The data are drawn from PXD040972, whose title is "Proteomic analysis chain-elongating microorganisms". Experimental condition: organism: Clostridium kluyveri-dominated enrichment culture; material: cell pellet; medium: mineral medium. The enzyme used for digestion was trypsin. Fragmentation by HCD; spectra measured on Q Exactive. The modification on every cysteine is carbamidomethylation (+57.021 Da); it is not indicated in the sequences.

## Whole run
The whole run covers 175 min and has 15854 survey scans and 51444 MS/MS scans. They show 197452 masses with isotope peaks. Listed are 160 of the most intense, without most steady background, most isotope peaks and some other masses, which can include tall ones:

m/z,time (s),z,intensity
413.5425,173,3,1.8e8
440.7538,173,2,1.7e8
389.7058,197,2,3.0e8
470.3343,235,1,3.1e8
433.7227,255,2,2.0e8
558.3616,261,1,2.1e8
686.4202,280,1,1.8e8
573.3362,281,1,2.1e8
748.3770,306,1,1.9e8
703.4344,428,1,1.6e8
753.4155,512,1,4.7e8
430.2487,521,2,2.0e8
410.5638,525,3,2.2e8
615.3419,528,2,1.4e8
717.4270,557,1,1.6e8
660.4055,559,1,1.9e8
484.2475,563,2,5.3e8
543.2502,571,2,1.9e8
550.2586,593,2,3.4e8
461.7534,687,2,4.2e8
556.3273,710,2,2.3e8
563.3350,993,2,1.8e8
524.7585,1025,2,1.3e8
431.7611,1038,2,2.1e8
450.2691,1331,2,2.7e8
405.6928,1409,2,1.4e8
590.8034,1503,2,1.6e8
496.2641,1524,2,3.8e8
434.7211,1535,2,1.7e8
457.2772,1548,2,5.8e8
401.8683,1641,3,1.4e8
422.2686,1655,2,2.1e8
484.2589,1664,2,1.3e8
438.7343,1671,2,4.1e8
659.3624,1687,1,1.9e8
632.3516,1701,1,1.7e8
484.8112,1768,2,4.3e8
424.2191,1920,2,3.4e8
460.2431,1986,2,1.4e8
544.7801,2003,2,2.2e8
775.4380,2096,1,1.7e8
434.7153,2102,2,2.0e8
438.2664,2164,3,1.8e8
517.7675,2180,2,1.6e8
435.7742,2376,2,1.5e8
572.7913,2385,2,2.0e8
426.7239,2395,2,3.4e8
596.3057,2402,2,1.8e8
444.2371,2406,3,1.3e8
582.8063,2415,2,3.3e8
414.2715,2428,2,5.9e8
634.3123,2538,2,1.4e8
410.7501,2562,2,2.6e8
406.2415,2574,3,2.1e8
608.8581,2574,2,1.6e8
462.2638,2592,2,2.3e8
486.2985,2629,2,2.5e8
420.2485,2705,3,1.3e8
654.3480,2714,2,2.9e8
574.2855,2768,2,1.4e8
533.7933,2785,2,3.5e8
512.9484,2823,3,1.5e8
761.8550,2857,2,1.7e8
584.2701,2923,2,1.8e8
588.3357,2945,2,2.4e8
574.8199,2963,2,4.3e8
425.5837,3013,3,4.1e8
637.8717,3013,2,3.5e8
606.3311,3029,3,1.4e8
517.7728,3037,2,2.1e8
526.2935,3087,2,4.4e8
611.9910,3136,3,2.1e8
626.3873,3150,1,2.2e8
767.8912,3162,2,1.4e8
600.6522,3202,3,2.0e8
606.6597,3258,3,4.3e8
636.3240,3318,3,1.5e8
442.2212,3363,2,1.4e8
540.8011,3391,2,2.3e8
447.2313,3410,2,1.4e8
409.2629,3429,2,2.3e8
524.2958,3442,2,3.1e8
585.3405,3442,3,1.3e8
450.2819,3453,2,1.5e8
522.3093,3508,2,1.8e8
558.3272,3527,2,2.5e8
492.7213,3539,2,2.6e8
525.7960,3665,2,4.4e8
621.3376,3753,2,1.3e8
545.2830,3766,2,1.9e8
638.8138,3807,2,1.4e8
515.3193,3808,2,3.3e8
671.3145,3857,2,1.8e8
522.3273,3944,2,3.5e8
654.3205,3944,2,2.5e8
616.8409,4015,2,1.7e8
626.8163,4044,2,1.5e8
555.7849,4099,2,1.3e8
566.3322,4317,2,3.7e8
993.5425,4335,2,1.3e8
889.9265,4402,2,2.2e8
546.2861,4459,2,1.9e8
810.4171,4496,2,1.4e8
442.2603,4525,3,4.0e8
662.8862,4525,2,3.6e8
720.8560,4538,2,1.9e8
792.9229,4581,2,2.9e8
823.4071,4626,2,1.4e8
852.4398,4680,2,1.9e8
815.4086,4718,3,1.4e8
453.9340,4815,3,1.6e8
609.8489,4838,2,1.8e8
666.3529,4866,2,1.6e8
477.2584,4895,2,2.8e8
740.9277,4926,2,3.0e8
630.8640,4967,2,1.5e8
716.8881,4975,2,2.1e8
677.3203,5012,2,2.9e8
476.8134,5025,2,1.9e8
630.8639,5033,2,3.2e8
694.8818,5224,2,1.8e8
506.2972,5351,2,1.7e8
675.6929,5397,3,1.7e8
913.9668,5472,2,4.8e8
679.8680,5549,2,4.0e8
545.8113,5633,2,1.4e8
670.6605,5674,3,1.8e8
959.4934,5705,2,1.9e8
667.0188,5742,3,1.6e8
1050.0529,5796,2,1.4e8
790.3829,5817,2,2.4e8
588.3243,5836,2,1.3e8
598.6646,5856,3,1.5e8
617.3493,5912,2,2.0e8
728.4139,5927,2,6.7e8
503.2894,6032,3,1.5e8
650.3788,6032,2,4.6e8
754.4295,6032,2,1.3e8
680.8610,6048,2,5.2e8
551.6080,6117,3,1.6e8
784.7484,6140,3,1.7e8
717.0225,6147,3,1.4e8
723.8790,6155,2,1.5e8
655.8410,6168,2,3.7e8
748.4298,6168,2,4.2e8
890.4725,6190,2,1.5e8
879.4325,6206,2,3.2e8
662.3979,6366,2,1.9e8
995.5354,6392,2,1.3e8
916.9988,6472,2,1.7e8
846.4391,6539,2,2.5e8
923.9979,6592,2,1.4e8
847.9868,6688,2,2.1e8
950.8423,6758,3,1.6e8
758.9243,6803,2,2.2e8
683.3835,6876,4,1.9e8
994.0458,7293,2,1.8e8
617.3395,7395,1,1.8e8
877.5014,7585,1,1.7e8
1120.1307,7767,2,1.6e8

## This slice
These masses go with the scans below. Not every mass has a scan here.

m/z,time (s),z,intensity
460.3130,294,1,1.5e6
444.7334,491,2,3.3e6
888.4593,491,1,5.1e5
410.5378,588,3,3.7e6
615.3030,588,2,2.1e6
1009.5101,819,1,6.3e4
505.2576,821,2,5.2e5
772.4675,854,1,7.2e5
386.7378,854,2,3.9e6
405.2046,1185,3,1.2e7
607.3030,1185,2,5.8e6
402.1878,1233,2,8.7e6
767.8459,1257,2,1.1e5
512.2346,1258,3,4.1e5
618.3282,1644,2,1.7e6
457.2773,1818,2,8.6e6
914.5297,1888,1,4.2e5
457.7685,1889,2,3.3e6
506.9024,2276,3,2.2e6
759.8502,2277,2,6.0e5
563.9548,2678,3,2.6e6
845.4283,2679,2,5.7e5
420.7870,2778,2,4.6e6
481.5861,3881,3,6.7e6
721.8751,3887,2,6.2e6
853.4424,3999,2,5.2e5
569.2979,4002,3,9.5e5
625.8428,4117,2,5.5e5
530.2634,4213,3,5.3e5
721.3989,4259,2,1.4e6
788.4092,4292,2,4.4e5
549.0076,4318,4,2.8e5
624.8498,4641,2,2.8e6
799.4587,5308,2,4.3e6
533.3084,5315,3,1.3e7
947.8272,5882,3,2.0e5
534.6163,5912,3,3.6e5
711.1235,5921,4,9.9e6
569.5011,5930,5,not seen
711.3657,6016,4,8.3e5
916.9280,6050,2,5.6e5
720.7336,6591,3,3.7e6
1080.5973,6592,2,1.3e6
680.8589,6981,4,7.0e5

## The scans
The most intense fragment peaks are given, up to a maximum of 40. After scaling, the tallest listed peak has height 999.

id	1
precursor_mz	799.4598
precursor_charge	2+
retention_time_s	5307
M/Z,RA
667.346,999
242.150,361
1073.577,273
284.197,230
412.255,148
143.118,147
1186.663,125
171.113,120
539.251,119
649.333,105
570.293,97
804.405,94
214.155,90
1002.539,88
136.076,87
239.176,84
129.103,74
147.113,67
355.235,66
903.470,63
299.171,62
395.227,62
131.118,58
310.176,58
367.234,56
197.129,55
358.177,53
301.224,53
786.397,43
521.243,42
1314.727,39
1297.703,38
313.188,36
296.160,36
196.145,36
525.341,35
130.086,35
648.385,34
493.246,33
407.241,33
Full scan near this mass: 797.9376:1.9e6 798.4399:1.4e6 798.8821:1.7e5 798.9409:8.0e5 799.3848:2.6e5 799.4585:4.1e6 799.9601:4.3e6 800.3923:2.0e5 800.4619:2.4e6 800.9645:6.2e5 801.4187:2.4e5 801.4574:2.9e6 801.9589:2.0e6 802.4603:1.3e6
Leading candidate: GLIQIAVVHPPYYK
Conf.: 99%
Fragment matches:
y1-H2O: 129.103
y1-NH3: 130.086
immonium Y: 136.076
a2: 143.118
y1: 147.113
b2: 171.113
internal IQ-CO: 214.155
internal IQ: 242.150
b3: 284.197
y2: 310.176
internal QIA: 313.188
internal LIQ: 355.235
internal PPY: 358.177
b4-NH3: 395.227
internal AVVH: 407.241
b4: 412.255
internal PPYY: 521.243
b5: 525.341
y4: 570.293
y5: 667.346
y6: 804.405
y7: 903.470
y8: 1002.539
y9: 1073.577
y10: 1186.663
y11-NH3: 1297.703
y11: 1314.727

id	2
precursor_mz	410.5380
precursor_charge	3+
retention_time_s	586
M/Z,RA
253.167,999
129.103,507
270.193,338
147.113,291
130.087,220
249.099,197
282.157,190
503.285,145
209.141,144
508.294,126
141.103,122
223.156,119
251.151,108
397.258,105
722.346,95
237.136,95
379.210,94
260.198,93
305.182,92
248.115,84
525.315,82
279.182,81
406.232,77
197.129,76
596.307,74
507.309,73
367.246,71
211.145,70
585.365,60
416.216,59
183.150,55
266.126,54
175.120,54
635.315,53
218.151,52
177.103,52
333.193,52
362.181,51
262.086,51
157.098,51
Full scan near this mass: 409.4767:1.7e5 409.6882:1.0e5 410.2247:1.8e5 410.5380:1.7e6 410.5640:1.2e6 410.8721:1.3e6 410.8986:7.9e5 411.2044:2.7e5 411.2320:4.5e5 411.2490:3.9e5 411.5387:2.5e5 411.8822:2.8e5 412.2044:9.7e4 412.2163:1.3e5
Leading candidate: M(ox)NSNEIQHIK
Conf.: 99%
Fragment matches:
y1-H2O: 129.103
y1-NH3: 130.087
y1: 147.113
y2: 260.198
b2: 262.086
y3: 397.258
y4-H2O: 507.309
y4-NH3: 508.294
y4: 525.315

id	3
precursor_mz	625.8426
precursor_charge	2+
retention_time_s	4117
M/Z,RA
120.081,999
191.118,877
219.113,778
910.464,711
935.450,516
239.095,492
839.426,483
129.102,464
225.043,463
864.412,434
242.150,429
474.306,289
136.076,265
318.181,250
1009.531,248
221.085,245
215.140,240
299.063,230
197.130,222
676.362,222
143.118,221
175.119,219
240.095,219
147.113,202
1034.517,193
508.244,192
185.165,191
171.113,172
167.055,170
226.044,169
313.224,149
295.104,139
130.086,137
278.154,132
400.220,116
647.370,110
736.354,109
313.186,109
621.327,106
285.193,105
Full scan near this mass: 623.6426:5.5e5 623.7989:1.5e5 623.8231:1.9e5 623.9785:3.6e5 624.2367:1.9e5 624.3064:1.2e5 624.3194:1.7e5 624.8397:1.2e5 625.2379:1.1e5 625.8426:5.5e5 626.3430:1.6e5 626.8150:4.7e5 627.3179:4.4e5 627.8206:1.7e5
Leading candidate: AGLVAYSDSIVR
Conf.: 99%
Fragment matches:
immonium Y: 136.076
y1: 175.119
b3: 242.150
y4: 474.306
y6: 676.362
y7: 839.426
b9: 864.412
y8: 910.464
y9: 1009.531

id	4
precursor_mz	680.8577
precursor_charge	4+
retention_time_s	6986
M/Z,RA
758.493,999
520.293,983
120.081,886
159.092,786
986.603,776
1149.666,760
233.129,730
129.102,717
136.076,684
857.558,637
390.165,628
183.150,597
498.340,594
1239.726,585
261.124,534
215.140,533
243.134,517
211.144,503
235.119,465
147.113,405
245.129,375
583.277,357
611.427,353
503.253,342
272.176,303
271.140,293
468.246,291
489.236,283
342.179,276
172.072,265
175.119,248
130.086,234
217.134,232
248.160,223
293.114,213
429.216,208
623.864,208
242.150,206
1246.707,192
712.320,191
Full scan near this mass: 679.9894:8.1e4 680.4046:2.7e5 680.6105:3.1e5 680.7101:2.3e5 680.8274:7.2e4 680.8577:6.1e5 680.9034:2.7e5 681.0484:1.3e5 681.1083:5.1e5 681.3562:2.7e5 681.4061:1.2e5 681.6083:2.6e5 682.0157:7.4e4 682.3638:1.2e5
Leading candidate: KFPFPIAGNVIPHIDTFLEN(deam)GYTK picked at isotope +1
Conf.: 80%
Fragment matches:
immonium F: 120.081
y1-H2O: 129.102
y1-NH3: 130.086
immonium Y: 136.076
y1: 147.113
internal IAG: 242.150
y2: 248.160
internal GNV: 271.140
internal PFP: 342.179
y4: 468.246
b4: 520.293
y5: 583.277
y6: 712.320

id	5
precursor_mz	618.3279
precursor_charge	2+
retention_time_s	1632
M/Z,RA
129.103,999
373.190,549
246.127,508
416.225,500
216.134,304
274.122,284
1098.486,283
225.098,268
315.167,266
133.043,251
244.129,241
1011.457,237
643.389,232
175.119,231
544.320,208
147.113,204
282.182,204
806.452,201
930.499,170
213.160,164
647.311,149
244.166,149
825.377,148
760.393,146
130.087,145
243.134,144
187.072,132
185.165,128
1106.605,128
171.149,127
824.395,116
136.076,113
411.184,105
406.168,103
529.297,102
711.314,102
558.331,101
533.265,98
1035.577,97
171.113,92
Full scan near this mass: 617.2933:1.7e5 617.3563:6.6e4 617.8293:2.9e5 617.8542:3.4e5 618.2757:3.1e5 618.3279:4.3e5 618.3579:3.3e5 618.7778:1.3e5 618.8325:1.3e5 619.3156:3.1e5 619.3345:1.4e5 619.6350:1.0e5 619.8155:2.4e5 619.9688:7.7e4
Leading candidate: EGLEYVKPGSR picked at isotope +1
Conf.: 99%
Fragment matches:
immonium Y: 136.076
y1: 175.119
b2: 187.072
b4-H2O: 411.184
y4: 416.225
y5: 544.320
y6: 643.389
y7: 806.452

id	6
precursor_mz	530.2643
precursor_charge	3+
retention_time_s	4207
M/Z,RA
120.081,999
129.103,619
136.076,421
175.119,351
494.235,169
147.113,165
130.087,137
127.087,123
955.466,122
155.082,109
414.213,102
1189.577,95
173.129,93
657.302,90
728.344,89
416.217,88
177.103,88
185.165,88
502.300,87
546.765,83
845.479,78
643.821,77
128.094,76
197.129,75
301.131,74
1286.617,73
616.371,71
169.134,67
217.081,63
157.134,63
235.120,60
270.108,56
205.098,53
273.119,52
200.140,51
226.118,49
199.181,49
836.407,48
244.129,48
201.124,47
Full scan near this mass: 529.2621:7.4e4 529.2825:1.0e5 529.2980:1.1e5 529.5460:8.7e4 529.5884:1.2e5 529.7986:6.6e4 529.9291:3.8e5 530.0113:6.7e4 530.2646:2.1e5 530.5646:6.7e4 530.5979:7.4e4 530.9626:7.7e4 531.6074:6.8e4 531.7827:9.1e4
Leading candidate: FGPPPHGGLAYGFDR picked at isotope +1
Conf.: 99%
Fragment matches:
immonium F: 120.081
internal GP-CO: 127.087
immonium Y: 136.076
internal GP: 155.082
y1: 175.119
a2: 177.103
b2: 205.098
internal PH: 235.120
y2-NH3: 273.119
y4: 494.235
y10++: 546.765
y12++: 643.821
y5: 657.302
y6: 728.344
y9: 955.466
y11: 1189.577

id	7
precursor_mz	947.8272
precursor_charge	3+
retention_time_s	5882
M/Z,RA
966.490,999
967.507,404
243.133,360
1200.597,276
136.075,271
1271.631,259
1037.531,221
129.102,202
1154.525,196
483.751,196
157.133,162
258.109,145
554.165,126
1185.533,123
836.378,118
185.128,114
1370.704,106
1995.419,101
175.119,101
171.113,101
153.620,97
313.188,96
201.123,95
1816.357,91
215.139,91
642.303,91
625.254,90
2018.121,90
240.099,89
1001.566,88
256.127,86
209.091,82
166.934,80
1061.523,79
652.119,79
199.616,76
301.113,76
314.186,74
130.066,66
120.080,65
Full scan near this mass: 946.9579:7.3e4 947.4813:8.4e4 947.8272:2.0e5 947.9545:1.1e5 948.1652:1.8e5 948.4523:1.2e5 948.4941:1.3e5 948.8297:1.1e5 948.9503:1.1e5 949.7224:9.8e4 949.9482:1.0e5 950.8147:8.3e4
Leading candidate: AIQEAEAYKGPSLIVAYAPCINHGLR
Conf.: 90%
Fragment matches:
immonium Y: 136.075
a2: 157.133
internal VA: 171.113
y1: 175.119
b2: 185.128
internal SL: 201.123
internal QE-H2O: 240.099
internal QE: 258.109
b3: 313.188
y8++: 483.751
b6: 642.303
y8: 966.490
y9: 1037.531
b10: 1061.523
y10: 1200.597
y11: 1271.631
y12: 1370.704

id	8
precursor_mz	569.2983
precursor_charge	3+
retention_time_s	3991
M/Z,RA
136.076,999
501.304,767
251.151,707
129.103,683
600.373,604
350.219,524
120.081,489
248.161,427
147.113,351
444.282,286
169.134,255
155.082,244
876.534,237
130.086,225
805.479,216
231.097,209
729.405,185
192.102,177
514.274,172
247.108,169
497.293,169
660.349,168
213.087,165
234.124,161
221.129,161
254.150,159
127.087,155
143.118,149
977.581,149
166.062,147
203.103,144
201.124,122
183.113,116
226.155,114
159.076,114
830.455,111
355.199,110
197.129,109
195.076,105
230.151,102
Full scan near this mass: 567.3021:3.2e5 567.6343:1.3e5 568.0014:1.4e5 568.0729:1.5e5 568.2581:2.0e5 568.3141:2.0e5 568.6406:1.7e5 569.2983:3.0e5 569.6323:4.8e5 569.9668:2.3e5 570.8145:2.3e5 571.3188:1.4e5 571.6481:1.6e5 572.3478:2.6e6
Leading candidate: LHVFYSETEVGPVTK
Conf.: 99%
Fragment matches:
immonium F: 120.081
internal GP-CO: 127.087
y1-H2O: 129.103
y1-NH3: 130.086
immonium Y: 136.076
y1: 147.113
internal GP: 155.082
internal PV-CO: 169.134
internal VT-H2O: 183.113
internal PV: 197.129
internal VT: 201.124
internal ET-CO: 203.103
internal ET-H2O: 213.087
y2-H2O: 230.151
internal ET: 231.097
y2: 248.161
b2: 251.151
internal VGP: 254.150
b3: 350.219
internal GPVT: 355.199
y4: 444.282
y5: 501.304
y6: 600.373
b5: 660.349
y8: 830.455

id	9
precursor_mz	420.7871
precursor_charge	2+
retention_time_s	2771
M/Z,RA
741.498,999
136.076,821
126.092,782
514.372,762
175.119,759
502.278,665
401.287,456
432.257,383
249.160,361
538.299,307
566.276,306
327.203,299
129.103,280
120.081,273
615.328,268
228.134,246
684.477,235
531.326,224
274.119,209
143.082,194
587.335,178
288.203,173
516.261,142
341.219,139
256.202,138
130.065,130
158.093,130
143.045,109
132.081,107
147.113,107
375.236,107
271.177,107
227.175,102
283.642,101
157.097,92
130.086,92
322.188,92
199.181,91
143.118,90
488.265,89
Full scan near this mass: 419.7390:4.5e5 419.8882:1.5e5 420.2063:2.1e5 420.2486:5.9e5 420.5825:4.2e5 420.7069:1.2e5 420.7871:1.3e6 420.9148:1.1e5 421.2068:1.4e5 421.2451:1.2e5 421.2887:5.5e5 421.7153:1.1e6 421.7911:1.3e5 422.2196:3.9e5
Leading candidate: NLVLLLR
Conf.: 40%
Runners-up: NIVLIIR (40%)
Fragment matches (best match):
y1-NH3: 158.093
y1: 175.119
b2: 228.134
y2-NH3: 271.177
y2: 288.203
b3: 327.203
y3: 401.287
y4: 514.372
Probably co-isolated: MREVVIVSAVR [z=3] - y4 432.257, b4 516.261, y5 531.326, b5 615.328

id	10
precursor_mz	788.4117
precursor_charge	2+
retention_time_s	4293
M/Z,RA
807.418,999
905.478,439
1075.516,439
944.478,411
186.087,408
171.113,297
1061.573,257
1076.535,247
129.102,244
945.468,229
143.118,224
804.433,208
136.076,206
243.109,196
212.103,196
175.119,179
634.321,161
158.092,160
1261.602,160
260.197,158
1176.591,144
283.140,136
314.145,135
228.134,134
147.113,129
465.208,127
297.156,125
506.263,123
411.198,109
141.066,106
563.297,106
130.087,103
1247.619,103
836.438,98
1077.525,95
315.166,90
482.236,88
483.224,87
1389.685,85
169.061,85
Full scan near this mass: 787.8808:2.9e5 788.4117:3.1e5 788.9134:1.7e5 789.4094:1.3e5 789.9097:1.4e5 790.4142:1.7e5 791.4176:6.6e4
Leading candidate: VAGTADGVTGIQMDIK
Conf.: 90%
Fragment matches:
y1-H2O: 129.102
y1-NH3: 130.087
a2: 143.118
y1: 147.113
b2: 171.113
b3: 228.134
y2: 260.197
internal GVTG: 315.166
y4: 506.263
y5: 634.321
y7: 804.433
y8: 905.478
y10: 1061.573
y11: 1176.591
y12: 1247.619
Probably co-isolated: NAGASVMHPFGSIMR [z=2] - y1 175.119, b2 186.087, b3 243.109, b4 314.145, y5 563.297, y7 807.418, y8 944.478, y9 1075.516, y13 1389.685

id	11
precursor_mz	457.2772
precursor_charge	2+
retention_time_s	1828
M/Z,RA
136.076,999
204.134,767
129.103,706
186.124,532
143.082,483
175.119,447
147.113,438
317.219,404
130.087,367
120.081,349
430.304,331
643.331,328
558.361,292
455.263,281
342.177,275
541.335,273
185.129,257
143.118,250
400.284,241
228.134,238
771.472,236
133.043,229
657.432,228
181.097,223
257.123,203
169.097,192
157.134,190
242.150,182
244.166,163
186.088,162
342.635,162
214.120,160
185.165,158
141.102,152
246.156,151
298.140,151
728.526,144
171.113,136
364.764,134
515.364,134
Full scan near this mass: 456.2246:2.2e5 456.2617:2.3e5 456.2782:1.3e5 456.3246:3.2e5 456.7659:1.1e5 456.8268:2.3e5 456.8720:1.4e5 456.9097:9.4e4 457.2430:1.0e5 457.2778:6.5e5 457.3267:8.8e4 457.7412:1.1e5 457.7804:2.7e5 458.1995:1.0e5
Leading candidate: AANVQLIGK
Conf.: 99%
Fragment matches:
y1-H2O: 129.103
y1-NH3: 130.087
b2: 143.082
y1: 147.113
y2-H2O: 186.124
y2: 204.134
b3: 257.123
y3: 317.219
internal NVQ: 342.177
y4: 430.304
internal NVQL: 455.263
y5-NH3: 541.335
y5: 558.361
y6: 657.432
y7: 771.472

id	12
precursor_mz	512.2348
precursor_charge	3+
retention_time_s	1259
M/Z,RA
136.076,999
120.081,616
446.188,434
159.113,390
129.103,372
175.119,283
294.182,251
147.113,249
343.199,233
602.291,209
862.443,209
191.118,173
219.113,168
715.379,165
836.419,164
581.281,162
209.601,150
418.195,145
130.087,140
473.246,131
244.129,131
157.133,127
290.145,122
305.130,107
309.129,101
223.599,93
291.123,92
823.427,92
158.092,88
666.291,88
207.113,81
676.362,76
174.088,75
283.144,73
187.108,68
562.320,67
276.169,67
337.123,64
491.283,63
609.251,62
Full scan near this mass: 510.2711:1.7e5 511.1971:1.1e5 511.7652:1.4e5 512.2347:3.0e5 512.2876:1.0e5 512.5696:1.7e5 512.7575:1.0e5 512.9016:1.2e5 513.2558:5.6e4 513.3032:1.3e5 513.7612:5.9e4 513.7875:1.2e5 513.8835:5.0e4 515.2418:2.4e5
Leading candidate: HGNHYFIEM(ox)NTR
Conf.: 99%
Fragment matches:
immonium F: 120.081
immonium Y: 136.076
y1-NH3: 158.092
y1: 175.119
b4++: 223.599
y2: 276.169
b3-H2O: 291.123
b5++: 305.130
b3: 309.129
a4: 418.195
b4: 446.188
y4-CH4SO: 473.246
y5-CH4SO: 602.291
b5: 609.251
y5: 666.291
y6-CH4SO: 715.379
y7-CH4SO: 862.443

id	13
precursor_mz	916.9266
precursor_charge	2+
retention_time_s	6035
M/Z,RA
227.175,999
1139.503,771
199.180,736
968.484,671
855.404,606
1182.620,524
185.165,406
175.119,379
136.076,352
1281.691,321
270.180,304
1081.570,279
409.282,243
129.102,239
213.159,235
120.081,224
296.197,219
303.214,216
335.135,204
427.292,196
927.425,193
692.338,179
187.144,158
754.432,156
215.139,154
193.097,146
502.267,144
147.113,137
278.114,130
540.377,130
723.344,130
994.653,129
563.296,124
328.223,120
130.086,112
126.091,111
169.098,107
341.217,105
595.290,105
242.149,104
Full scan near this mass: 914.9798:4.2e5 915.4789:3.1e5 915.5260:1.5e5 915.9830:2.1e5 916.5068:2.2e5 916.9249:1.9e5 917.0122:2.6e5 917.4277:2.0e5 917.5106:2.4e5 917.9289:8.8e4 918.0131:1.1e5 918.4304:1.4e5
Leading candidate: VLGYNFPDGFECSTVK
Conf.: 90%
Fragment matches:
immonium F: 120.081
y1-H2O: 129.102
y1-NH3: 130.086
immonium Y: 136.076
y1: 147.113
a2: 185.165
b2: 213.159
b3: 270.180
internal GYN: 335.135
y8: 927.425
y10: 1139.503

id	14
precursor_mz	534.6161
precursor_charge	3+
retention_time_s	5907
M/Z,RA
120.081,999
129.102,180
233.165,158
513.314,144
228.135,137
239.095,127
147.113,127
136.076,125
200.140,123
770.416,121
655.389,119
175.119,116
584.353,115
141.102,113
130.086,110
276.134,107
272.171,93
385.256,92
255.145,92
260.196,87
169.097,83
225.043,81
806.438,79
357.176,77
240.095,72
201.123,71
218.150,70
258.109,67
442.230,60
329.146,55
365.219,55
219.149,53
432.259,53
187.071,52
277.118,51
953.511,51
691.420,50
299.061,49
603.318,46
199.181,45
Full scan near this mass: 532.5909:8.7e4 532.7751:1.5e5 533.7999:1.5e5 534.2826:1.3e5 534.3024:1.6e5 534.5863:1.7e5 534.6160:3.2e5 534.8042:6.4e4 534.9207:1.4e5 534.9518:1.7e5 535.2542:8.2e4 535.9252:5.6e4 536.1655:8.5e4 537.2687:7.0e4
Leading candidate: NLEFVEVDAAQLPR picked at isotope +1
Conf.: 99%
Fragment matches:
immonium F: 120.081
y1: 175.119
internal DA: 187.071
a2: 200.140
b2: 228.135
y2-NH3: 255.145
internal DAA: 258.109
y2: 272.171
internal EF: 277.118
b3: 357.176
y3: 385.256
y4: 513.314
y5: 584.353
b5: 603.318
y6: 655.389
y7: 770.416

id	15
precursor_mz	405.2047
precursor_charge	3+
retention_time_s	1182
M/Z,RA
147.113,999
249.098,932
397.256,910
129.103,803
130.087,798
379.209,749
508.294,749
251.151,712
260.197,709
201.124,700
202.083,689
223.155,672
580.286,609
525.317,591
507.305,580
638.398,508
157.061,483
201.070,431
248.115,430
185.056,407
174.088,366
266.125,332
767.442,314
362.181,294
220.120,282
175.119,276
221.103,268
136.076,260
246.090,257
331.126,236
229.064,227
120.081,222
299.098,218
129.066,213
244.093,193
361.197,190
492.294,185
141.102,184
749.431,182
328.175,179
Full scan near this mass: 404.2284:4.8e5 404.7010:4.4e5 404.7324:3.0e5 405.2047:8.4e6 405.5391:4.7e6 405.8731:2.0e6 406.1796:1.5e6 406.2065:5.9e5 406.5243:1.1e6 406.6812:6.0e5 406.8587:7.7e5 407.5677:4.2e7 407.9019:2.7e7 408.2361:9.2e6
Against scan 2, the neutral mass is about 16.00 Da lighter. The peaks in common include that scan's y1, y2, y3 and y4. Moved by the same mass: that scan's b2 to 246.090.
Leading candidate: MNSNEIQHIK
Conf.: 99%
Fragment matches:
y1-H2O: 129.103
y1-NH3: 130.087
y1: 147.113
b2-NH3: 229.064
b2: 246.090
y2: 260.197
internal SNE: 331.126
internal IQH: 379.209
y3: 397.256
internal IQHI: 492.294
y4-H2O: 507.305
y4: 525.317
y5: 638.398
y6-H2O: 749.431
y6: 767.442

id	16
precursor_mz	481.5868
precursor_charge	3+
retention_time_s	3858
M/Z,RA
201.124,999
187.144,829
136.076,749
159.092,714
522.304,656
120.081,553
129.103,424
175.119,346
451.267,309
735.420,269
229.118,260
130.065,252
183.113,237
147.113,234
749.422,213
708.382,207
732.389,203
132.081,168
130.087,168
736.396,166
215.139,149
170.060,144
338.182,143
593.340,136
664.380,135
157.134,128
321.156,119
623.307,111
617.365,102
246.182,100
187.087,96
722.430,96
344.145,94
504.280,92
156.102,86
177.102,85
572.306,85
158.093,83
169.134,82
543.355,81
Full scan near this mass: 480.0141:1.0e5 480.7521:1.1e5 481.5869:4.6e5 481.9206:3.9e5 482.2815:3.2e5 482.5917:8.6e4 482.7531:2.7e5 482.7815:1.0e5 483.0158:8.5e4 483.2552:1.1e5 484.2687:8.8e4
Leading candidate: KAVESGYWALYR
Conf.: 99%
Fragment matches:
immonium Y: 136.076
y1-NH3: 158.093
immonium W: 159.092
y1: 175.119
b2-NH3: 183.113
y2-NH3: 321.156
y2: 338.182
y3: 451.267
y4: 522.304
b6: 572.306
y5: 708.382

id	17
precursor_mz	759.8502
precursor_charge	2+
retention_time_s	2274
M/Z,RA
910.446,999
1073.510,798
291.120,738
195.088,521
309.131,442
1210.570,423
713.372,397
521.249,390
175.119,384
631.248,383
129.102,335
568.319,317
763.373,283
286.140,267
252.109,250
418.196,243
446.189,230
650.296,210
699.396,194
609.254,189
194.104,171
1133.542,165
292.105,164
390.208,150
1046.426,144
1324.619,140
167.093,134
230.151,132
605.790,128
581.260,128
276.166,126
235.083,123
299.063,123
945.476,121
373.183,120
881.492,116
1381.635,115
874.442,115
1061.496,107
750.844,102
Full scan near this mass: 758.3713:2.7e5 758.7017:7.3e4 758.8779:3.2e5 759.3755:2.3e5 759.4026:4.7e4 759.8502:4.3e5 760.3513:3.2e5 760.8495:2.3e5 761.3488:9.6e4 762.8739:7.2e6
Against scan 12, the neutral mass is about 16.00 Da lighter. Shared peaks include scan 12's b3, b4, b5, y1 and y2. Shifted by that mass: scan 12's y5 to 650.296.
Leading candidate: HGNHYFIEMNTR
Conf.: 99%
Fragment matches:
a2: 167.093
y1: 175.119
b2: 195.088
internal NH: 252.109
y2: 276.166
b3-H2O: 291.120
b3-NH3: 292.105
b3: 309.131
y3-NH3: 373.183
y3: 390.208
a4: 418.196
b4: 446.189
y4: 521.249
a5: 581.260
y9++: 605.790
b5: 609.254
y5: 650.296
prec-H2O++: 750.844
y6: 763.373
y7: 910.446
y8: 1073.510
y9: 1210.570
y10: 1324.619
y11: 1381.635

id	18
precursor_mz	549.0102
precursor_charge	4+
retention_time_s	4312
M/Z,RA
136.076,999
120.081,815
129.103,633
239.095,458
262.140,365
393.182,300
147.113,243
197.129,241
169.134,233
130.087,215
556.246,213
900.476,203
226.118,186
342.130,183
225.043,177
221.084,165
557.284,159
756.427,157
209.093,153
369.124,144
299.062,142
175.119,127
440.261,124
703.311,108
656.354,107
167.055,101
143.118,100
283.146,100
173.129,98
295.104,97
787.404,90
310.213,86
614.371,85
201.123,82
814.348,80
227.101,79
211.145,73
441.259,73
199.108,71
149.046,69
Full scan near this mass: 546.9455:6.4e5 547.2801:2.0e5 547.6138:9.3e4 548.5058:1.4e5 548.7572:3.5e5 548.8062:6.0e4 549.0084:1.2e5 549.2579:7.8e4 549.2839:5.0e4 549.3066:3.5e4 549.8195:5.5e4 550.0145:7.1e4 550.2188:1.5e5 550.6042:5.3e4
Leading candidate: NKNELKPEDYEQFYMDK picked at isotope +2
Conf.: 85%
Fragment matches:
immonium F: 120.081
y1-H2O: 129.103
y1-NH3: 130.087
immonium Y: 136.076
y1: 147.113
internal PE-CO: 199.108
internal PE-H2O: 209.093
b2-NH3: 226.118
internal PE: 227.101
y2: 262.140
internal PED: 342.130
y3: 393.182
y4: 556.246
y5: 703.311
y6-NH3: 814.348

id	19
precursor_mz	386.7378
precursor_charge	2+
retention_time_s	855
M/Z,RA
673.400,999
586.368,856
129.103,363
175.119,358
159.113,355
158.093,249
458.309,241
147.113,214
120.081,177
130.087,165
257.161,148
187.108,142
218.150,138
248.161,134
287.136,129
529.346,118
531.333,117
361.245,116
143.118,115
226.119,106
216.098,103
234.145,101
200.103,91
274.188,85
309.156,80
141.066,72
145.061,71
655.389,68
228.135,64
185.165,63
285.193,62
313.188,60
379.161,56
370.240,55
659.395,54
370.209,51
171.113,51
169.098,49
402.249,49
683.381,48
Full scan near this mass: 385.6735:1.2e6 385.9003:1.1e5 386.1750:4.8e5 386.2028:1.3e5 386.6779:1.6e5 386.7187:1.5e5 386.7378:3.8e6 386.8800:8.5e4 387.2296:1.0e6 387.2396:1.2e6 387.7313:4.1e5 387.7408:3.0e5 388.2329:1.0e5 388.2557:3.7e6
Leading candidate: VSGAAIVR
Conf.: 95%
Fragment matches:
internal SG: 145.061
y1-NH3: 158.093
a2: 159.113
b2-H2O: 169.098
y1: 175.119
b2: 187.108
internal GAA: 200.103
internal SGA: 216.098
b3-H2O: 226.119
y2-NH3: 257.161
y2: 274.188
internal SGAA: 287.136
internal GAAI: 313.188
y4: 458.309
y5: 529.346
y6: 586.368
y7-H2O: 655.389
y7: 673.400

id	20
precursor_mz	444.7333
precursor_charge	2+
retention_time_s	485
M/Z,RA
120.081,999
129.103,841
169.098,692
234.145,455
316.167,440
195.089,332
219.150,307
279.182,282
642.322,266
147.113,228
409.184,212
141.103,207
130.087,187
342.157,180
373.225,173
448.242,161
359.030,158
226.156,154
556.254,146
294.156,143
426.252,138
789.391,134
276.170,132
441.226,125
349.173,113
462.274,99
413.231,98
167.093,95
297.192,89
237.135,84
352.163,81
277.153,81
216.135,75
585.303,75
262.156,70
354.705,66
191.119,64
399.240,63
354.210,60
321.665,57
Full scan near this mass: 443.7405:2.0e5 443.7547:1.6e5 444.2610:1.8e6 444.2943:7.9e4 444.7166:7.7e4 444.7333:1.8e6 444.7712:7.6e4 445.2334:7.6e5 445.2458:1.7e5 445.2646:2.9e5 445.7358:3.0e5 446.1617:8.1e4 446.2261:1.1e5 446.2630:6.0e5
Leading candidate: VFGHVDSK
Conf.: 99%
Fragment matches:
immonium F: 120.081
y1-H2O: 129.103
y1-NH3: 130.087
y1: 147.113
y2-H2O: 216.135
a2: 219.150
y2: 234.145
a3: 276.170
internal GHV: 294.156
y6++: 321.665
internal FGH: 342.157
y3: 349.173
internal HVD: 352.163
internal GHVD: 409.184
a4: 413.231
b4: 441.226
y4: 448.242
y5: 585.303
y6: 642.322
y7: 789.391

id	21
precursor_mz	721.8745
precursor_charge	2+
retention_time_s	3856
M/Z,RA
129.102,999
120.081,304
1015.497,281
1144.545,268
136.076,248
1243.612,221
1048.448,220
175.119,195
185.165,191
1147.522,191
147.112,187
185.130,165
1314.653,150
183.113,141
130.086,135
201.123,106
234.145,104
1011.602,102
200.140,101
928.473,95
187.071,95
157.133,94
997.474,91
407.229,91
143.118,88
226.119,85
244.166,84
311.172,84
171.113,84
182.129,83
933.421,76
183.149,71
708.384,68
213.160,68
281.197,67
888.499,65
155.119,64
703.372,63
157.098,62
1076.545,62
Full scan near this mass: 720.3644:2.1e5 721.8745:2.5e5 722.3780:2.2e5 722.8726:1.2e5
Leading candidate: KAVESGYWALYR
Conf.: 99%
Fragment matches:
immonium Y: 136.076
y1: 175.119
b2-H2O: 182.129
b2-NH3: 183.113
b2: 200.140
b3-H2O: 281.197
y5: 708.384
y7: 928.473
y8: 1015.497
y9: 1144.545
y10: 1243.612
y11: 1314.653

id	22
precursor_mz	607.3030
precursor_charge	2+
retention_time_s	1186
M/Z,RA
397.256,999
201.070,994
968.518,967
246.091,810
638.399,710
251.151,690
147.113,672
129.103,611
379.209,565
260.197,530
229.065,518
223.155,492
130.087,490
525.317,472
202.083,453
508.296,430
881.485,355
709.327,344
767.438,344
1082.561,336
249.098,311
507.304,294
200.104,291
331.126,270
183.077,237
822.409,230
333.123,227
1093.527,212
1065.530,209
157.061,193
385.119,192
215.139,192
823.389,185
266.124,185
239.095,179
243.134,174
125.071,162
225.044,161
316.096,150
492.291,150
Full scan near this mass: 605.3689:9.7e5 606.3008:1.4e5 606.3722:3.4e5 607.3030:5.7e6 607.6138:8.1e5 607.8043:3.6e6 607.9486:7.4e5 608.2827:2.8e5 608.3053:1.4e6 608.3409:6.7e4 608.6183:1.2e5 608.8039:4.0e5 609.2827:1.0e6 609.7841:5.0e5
The same neutral mass as scan 15, in a different charge state and at about the same time. The peaks in common include scan 15's b2, y1, y2, y3, y4, y5 and y6.
Leading candidate: MNSNEIQHIK
Conf.: 99%
Fragment matches:
y1-H2O: 129.103
y1-NH3: 130.087
y1: 147.113
internal NS: 202.083
internal EI-CO: 215.139
internal HI-CO: 223.155
b2-NH3: 229.065
internal EI: 243.134
b2: 246.091
internal HI: 251.151
y2: 260.197
internal QH: 266.124
b3-NH3: 316.096
internal SNE: 331.126
b3: 333.123
internal IQH: 379.209
y3: 397.256
internal IQHI: 492.291
y4-H2O: 507.304
y4: 525.317
y5: 638.399
y6: 767.438
y7: 881.485
y8: 968.518
y9-NH3: 1065.530
y9: 1082.561

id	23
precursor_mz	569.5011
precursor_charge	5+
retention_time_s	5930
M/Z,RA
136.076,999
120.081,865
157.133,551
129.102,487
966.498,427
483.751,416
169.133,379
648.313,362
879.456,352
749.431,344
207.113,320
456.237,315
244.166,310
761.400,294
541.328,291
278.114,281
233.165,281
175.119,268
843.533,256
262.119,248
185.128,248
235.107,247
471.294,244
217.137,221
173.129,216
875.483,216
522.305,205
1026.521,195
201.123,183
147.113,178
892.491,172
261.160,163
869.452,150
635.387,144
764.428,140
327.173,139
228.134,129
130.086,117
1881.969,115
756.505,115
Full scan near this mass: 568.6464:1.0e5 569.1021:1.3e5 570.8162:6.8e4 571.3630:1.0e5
Leading candidate: AIQEAEAYKGPSLIVAYAPCINHGLR picked at isotope +2
Conf.: 60%
Fragment matches:
immonium Y: 136.076
a2: 157.133
y1: 175.119
b2: 185.128
y8++: 483.751
y7: 869.452
y8: 966.498

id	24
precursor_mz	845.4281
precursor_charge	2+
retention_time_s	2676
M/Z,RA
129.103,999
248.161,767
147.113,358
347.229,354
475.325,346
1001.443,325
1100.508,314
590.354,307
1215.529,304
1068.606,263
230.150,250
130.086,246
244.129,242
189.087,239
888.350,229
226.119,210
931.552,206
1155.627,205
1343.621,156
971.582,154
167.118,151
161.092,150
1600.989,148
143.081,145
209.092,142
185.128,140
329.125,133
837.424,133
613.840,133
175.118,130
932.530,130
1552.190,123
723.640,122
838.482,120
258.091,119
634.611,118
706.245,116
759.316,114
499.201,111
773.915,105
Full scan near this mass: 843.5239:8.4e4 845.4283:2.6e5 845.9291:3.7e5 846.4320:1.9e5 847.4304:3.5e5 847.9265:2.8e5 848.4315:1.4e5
Leading candidate: STMGSASHELVDKVTK
Conf.: 99%
Fragment matches:
y1-H2O: 129.103
y1-NH3: 130.086
y1: 147.113
a2: 161.092
b2: 189.087
y2-H2O: 230.150
internal DK: 244.129
y2: 248.161
y3: 347.229
y4: 475.325
y5: 590.354
y11++: 613.840
b8: 759.316
b9: 888.350
y8: 931.552
b10: 1001.443
y9: 1068.606
b11: 1100.508
y10: 1155.627
b12: 1215.529
b13: 1343.621

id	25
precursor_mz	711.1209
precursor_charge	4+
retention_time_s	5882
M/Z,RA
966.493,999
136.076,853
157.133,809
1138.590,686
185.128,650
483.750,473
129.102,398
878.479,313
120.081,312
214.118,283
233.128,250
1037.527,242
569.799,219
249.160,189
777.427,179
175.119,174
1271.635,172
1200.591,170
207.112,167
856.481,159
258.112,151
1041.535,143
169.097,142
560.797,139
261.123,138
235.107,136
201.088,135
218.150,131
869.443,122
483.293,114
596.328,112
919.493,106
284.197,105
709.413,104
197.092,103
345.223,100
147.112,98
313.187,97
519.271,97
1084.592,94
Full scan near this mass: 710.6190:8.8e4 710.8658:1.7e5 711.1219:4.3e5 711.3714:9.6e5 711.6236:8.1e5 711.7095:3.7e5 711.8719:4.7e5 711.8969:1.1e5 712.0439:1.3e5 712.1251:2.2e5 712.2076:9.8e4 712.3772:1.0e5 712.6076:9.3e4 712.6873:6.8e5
Same neutral mass as scan 7, in a different charge state and at about the same time. Recurring here: scan 7's b2, b3, y1, y8, y8++, y9, y10 and y11.
Leading candidate: AIQEAEAYKGPSLIVAYAPCINHGLR
Conf.: 90%
Fragment matches:
immonium Y: 136.076
a2: 157.133
internal AP: 169.097
y1: 175.119
b2: 185.128
internal EA: 201.088
internal AY-CO: 207.112
y4-NH3++: 233.128
internal AY: 235.107
internal IVA: 284.197
b3: 313.187
y3: 345.223
y8++: 483.750
y9++: 519.271
y5: 596.328
y6: 709.413
b15-NH3++: 777.427
y7: 869.443
y17++: 919.493
y8: 966.493
y9: 1037.527
y10: 1200.591
y11: 1271.635

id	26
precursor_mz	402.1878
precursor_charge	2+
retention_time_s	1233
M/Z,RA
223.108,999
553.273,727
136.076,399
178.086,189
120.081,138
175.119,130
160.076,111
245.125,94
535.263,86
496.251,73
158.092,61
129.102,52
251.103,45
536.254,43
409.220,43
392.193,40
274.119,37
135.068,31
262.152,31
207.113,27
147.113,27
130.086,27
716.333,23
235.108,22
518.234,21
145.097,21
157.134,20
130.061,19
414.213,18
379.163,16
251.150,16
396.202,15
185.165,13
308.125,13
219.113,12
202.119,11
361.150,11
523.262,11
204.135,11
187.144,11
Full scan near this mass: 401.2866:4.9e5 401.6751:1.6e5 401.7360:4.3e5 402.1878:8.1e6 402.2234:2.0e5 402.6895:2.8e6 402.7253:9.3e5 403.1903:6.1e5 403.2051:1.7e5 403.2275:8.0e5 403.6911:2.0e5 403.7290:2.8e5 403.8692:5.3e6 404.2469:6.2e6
Leading candidate: no peptide assigned

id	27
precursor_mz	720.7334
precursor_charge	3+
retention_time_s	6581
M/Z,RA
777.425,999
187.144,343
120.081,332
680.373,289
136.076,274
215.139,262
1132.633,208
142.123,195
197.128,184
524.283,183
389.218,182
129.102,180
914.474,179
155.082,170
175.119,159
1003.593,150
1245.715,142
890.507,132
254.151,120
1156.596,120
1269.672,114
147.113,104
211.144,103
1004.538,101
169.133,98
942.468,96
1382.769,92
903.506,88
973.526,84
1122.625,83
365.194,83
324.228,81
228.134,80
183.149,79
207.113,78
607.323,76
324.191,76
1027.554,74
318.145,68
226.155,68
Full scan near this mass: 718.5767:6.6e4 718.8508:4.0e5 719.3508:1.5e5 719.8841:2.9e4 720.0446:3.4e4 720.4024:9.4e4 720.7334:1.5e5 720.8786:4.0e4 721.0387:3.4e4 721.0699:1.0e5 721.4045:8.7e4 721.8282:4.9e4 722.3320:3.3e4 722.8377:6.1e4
Leading candidate: ITSFTINHLELLPGVYVSR picked at isotope +1
Conf.: 99%
Fragment matches:
immonium F: 120.081
immonium Y: 136.076
internal PG: 155.082
y1: 175.119
internal LP-CO: 183.149
a2: 187.144
b2-H2O: 197.128
internal LP: 211.144
b2: 215.139
internal IN: 228.134
internal PGV: 254.151
internal LLP: 324.228
internal INH: 365.194
y7++: 389.218
y4: 524.283
y6: 680.373
b7: 777.425
y8: 890.507
b8: 914.474
y9: 1003.593
b9: 1027.554
y10: 1132.633
b10: 1156.596
y11: 1245.715
b11: 1269.672
b12: 1382.769

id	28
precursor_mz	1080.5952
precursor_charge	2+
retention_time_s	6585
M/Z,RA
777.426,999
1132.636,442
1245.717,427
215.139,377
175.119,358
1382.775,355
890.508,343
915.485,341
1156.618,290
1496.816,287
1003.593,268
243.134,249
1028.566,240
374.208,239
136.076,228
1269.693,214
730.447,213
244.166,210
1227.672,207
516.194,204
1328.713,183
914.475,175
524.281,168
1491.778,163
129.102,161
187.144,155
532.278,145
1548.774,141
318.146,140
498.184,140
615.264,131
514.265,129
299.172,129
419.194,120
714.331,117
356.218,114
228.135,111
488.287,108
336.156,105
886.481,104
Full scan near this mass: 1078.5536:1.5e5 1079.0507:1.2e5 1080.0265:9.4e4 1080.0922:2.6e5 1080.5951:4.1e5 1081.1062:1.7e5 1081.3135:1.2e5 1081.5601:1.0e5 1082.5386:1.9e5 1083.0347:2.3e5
Leading candidate: ITSFTINHLELLPGVYVSR picked at isotope +1
Conf.: 99%
Fragment matches:
immonium Y: 136.076
y1: 175.119
a2: 187.144
b2: 215.139
internal IN: 228.135
internal LE: 243.134
internal TSF-H2O: 318.146
internal TSF: 336.156
internal LEL: 356.218
y4: 524.281
b5-H2O: 532.278
b7: 777.426
a8: 886.481
y8: 890.508
b8: 914.475
b8 iso1: 915.485
y9: 1003.593
y10: 1132.636
b10: 1156.618
y11: 1245.717
b11: 1269.693
b12: 1382.775
y13: 1496.816

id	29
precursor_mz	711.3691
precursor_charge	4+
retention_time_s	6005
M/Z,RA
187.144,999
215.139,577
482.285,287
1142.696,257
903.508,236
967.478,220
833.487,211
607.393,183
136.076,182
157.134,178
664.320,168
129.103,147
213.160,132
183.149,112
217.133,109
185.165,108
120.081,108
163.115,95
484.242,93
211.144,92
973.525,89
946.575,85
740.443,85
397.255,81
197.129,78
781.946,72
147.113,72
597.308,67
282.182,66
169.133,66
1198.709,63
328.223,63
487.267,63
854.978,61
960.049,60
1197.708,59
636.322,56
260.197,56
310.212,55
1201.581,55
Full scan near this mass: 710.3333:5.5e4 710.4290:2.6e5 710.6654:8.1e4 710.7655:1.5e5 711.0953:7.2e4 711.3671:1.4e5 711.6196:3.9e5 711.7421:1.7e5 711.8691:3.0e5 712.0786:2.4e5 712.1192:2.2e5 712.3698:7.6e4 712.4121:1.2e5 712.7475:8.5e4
Against scan 7, this peptide measures about 0.99 Da heavier. Shifted by that mass, divided by the ion's charge: that scan's y8 to 967.478, y8++ to 484.242, y10 to 1201.581.
Leading candidate: AIQEAEAYKGPSLIVAYAPCIN(deam)HGLR
Conf.: 60%
Fragment matches:
immonium Y: 136.076
a2: 157.134
y4: 482.285
y8++: 484.242
y5: 597.308
y8: 967.478
y10: 1201.581

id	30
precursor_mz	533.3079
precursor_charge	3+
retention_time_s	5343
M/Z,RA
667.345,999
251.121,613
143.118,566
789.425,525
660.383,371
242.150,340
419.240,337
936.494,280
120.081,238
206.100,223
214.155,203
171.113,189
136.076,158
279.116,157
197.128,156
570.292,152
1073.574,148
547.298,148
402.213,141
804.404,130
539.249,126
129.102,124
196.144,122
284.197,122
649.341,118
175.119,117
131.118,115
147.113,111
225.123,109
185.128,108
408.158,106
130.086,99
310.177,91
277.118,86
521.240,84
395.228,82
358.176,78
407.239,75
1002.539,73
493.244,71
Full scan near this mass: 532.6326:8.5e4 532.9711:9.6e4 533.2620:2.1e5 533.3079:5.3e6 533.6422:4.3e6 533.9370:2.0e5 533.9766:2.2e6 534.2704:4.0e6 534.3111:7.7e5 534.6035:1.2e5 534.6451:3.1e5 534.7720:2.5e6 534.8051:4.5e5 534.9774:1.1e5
The same neutral mass as scan 1, at another charge. The peaks in common include that scan's b3, y1, y2, y4, y5, y6, y8 and y9.
Leading candidate: GLIQIAVVHPPYYK
Conf.: 99%
Fragment matches:
y1-H2O: 129.102
y1-NH3: 130.086
immonium Y: 136.076
a2: 143.118
y1: 147.113
b2: 171.113
b3: 284.197
y2: 310.177
internal PPY: 358.176
b4-NH3: 395.228
internal AVVH: 407.239
internal PPYY: 521.240
y4: 570.292
y5: 667.345
y6: 804.404
y8: 1002.539
y9: 1073.574

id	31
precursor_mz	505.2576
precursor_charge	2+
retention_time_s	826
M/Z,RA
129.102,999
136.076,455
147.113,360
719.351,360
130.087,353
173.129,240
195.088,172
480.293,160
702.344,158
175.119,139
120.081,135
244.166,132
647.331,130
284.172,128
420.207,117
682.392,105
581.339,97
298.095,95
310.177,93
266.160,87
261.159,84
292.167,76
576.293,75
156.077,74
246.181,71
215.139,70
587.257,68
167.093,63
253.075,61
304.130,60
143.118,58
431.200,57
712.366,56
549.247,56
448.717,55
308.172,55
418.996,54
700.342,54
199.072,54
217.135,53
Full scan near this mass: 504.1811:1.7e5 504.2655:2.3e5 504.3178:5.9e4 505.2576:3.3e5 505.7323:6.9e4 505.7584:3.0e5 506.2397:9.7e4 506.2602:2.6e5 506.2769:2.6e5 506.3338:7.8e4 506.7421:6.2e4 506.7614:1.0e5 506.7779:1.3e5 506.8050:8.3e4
Leading candidate: IGHGTYAYK
Conf.: 99%
Fragment matches:
y1-H2O: 129.102
y1-NH3: 130.087
immonium Y: 136.076
a2: 143.118
y1: 147.113
y2-H2O: 292.167
b3: 308.172
y2: 310.177
y7++: 420.207
y8++: 448.717
b7: 700.342
y6: 702.344

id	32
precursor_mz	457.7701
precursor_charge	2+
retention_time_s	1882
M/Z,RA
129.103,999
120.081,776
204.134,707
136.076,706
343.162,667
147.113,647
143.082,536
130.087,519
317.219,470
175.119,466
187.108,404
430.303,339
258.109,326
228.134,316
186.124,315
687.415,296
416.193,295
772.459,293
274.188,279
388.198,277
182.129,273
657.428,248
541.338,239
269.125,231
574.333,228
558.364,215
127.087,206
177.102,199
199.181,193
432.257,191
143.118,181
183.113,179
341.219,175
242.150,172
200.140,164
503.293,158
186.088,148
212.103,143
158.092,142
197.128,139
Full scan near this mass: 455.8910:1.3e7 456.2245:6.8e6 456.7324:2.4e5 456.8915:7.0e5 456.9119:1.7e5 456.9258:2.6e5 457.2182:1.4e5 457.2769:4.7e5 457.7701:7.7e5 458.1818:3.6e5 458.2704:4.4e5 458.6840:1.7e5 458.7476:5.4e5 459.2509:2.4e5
Compared with scan 11, this peptide measures about 0.99 Da heavier. The peaks in common include scan 11's b2, y1, y2, y3, y4, y5 and y6. Moved by the same mass: scan 11's b3 to 258.109, y7 to 772.459.
Leading candidate: AAN(deam)VQLIGK
Conf.: 99%
Fragment matches:
y1-H2O: 129.103
y1-NH3: 130.087
b2: 143.082
y1: 147.113
y2-H2O: 186.124
y2-NH3: 187.108
y2: 204.134
b3: 258.109
y3: 317.219
internal VQL: 341.219
internal N(deam)VQ: 343.162
y4: 430.303
y5-NH3: 541.338
y5: 558.364
y6: 657.428
y7: 772.459

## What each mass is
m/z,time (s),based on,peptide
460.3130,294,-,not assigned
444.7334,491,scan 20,VFGHVDSK
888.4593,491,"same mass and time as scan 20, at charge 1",VFGHVDSK
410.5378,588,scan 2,M(ox)NSNEIQHIK
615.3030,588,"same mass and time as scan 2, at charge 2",M(ox)NSNEIQHIK
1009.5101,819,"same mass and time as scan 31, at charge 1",IGHGTYAYK
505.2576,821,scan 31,IGHGTYAYK
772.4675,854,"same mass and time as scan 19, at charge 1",VSGAAIVR
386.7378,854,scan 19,VSGAAIVR
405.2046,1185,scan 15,MNSNEIQHIK
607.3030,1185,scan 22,MNSNEIQHIK
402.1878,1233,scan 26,not assigned
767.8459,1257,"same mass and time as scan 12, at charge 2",HGNHYFIEM(ox)NTR
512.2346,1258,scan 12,HGNHYFIEM(ox)NTR
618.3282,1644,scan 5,EGLEYVKPGSR picked at isotope +1
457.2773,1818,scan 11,AANVQLIGK
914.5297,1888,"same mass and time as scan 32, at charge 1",AAN(deam)VQLIGK
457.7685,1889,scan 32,AAN(deam)VQLIGK
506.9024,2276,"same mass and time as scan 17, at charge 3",HGNHYFIEMNTR
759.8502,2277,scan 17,HGNHYFIEMNTR
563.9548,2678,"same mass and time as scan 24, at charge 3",STMGSASHELVDKVTK
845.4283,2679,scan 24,STMGSASHELVDKVTK
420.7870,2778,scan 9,NLVLLLR (only a guess)
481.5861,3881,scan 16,KAVESGYWALYR
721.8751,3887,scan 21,KAVESGYWALYR
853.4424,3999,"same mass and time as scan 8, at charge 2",LHVFYSETEVGPVTK
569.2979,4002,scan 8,LHVFYSETEVGPVTK
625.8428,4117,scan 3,AGLVAYSDSIVR
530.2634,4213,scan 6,FGPPPHGGLAYGFDR picked at isotope +1
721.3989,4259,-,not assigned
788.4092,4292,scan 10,VAGTADGVTGIQMDIK
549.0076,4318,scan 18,NKNELKPEDYEQFYMDK picked at isotope +2
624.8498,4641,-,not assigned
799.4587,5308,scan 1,GLIQIAVVHPPYYK
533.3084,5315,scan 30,GLIQIAVVHPPYYK
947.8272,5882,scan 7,AIQEAEAYKGPSLIVAYAPCINHGLR
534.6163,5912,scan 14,NLEFVEVDAAQLPR picked at isotope +1
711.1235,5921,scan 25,AIQEAEAYKGPSLIVAYAPCINHGLR
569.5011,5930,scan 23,AIQEAEAYKGPSLIVAYAPCINHGLR picked at isotope +2 (uncertain)
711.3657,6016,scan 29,AIQEAEAYKGPSLIVAYAPCIN(deam)HGLR (uncertain)
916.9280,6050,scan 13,VLGYNFPDGFECSTVK
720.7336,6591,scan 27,ITSFTINHLELLPGVYVSR picked at isotope +1
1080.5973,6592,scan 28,ITSFTINHLELLPGVYVSR picked at isotope +1
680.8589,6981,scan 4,KFPFPIAGNVIPHIDTFLEN(deam)GYTK picked at isotope +1 (uncertain)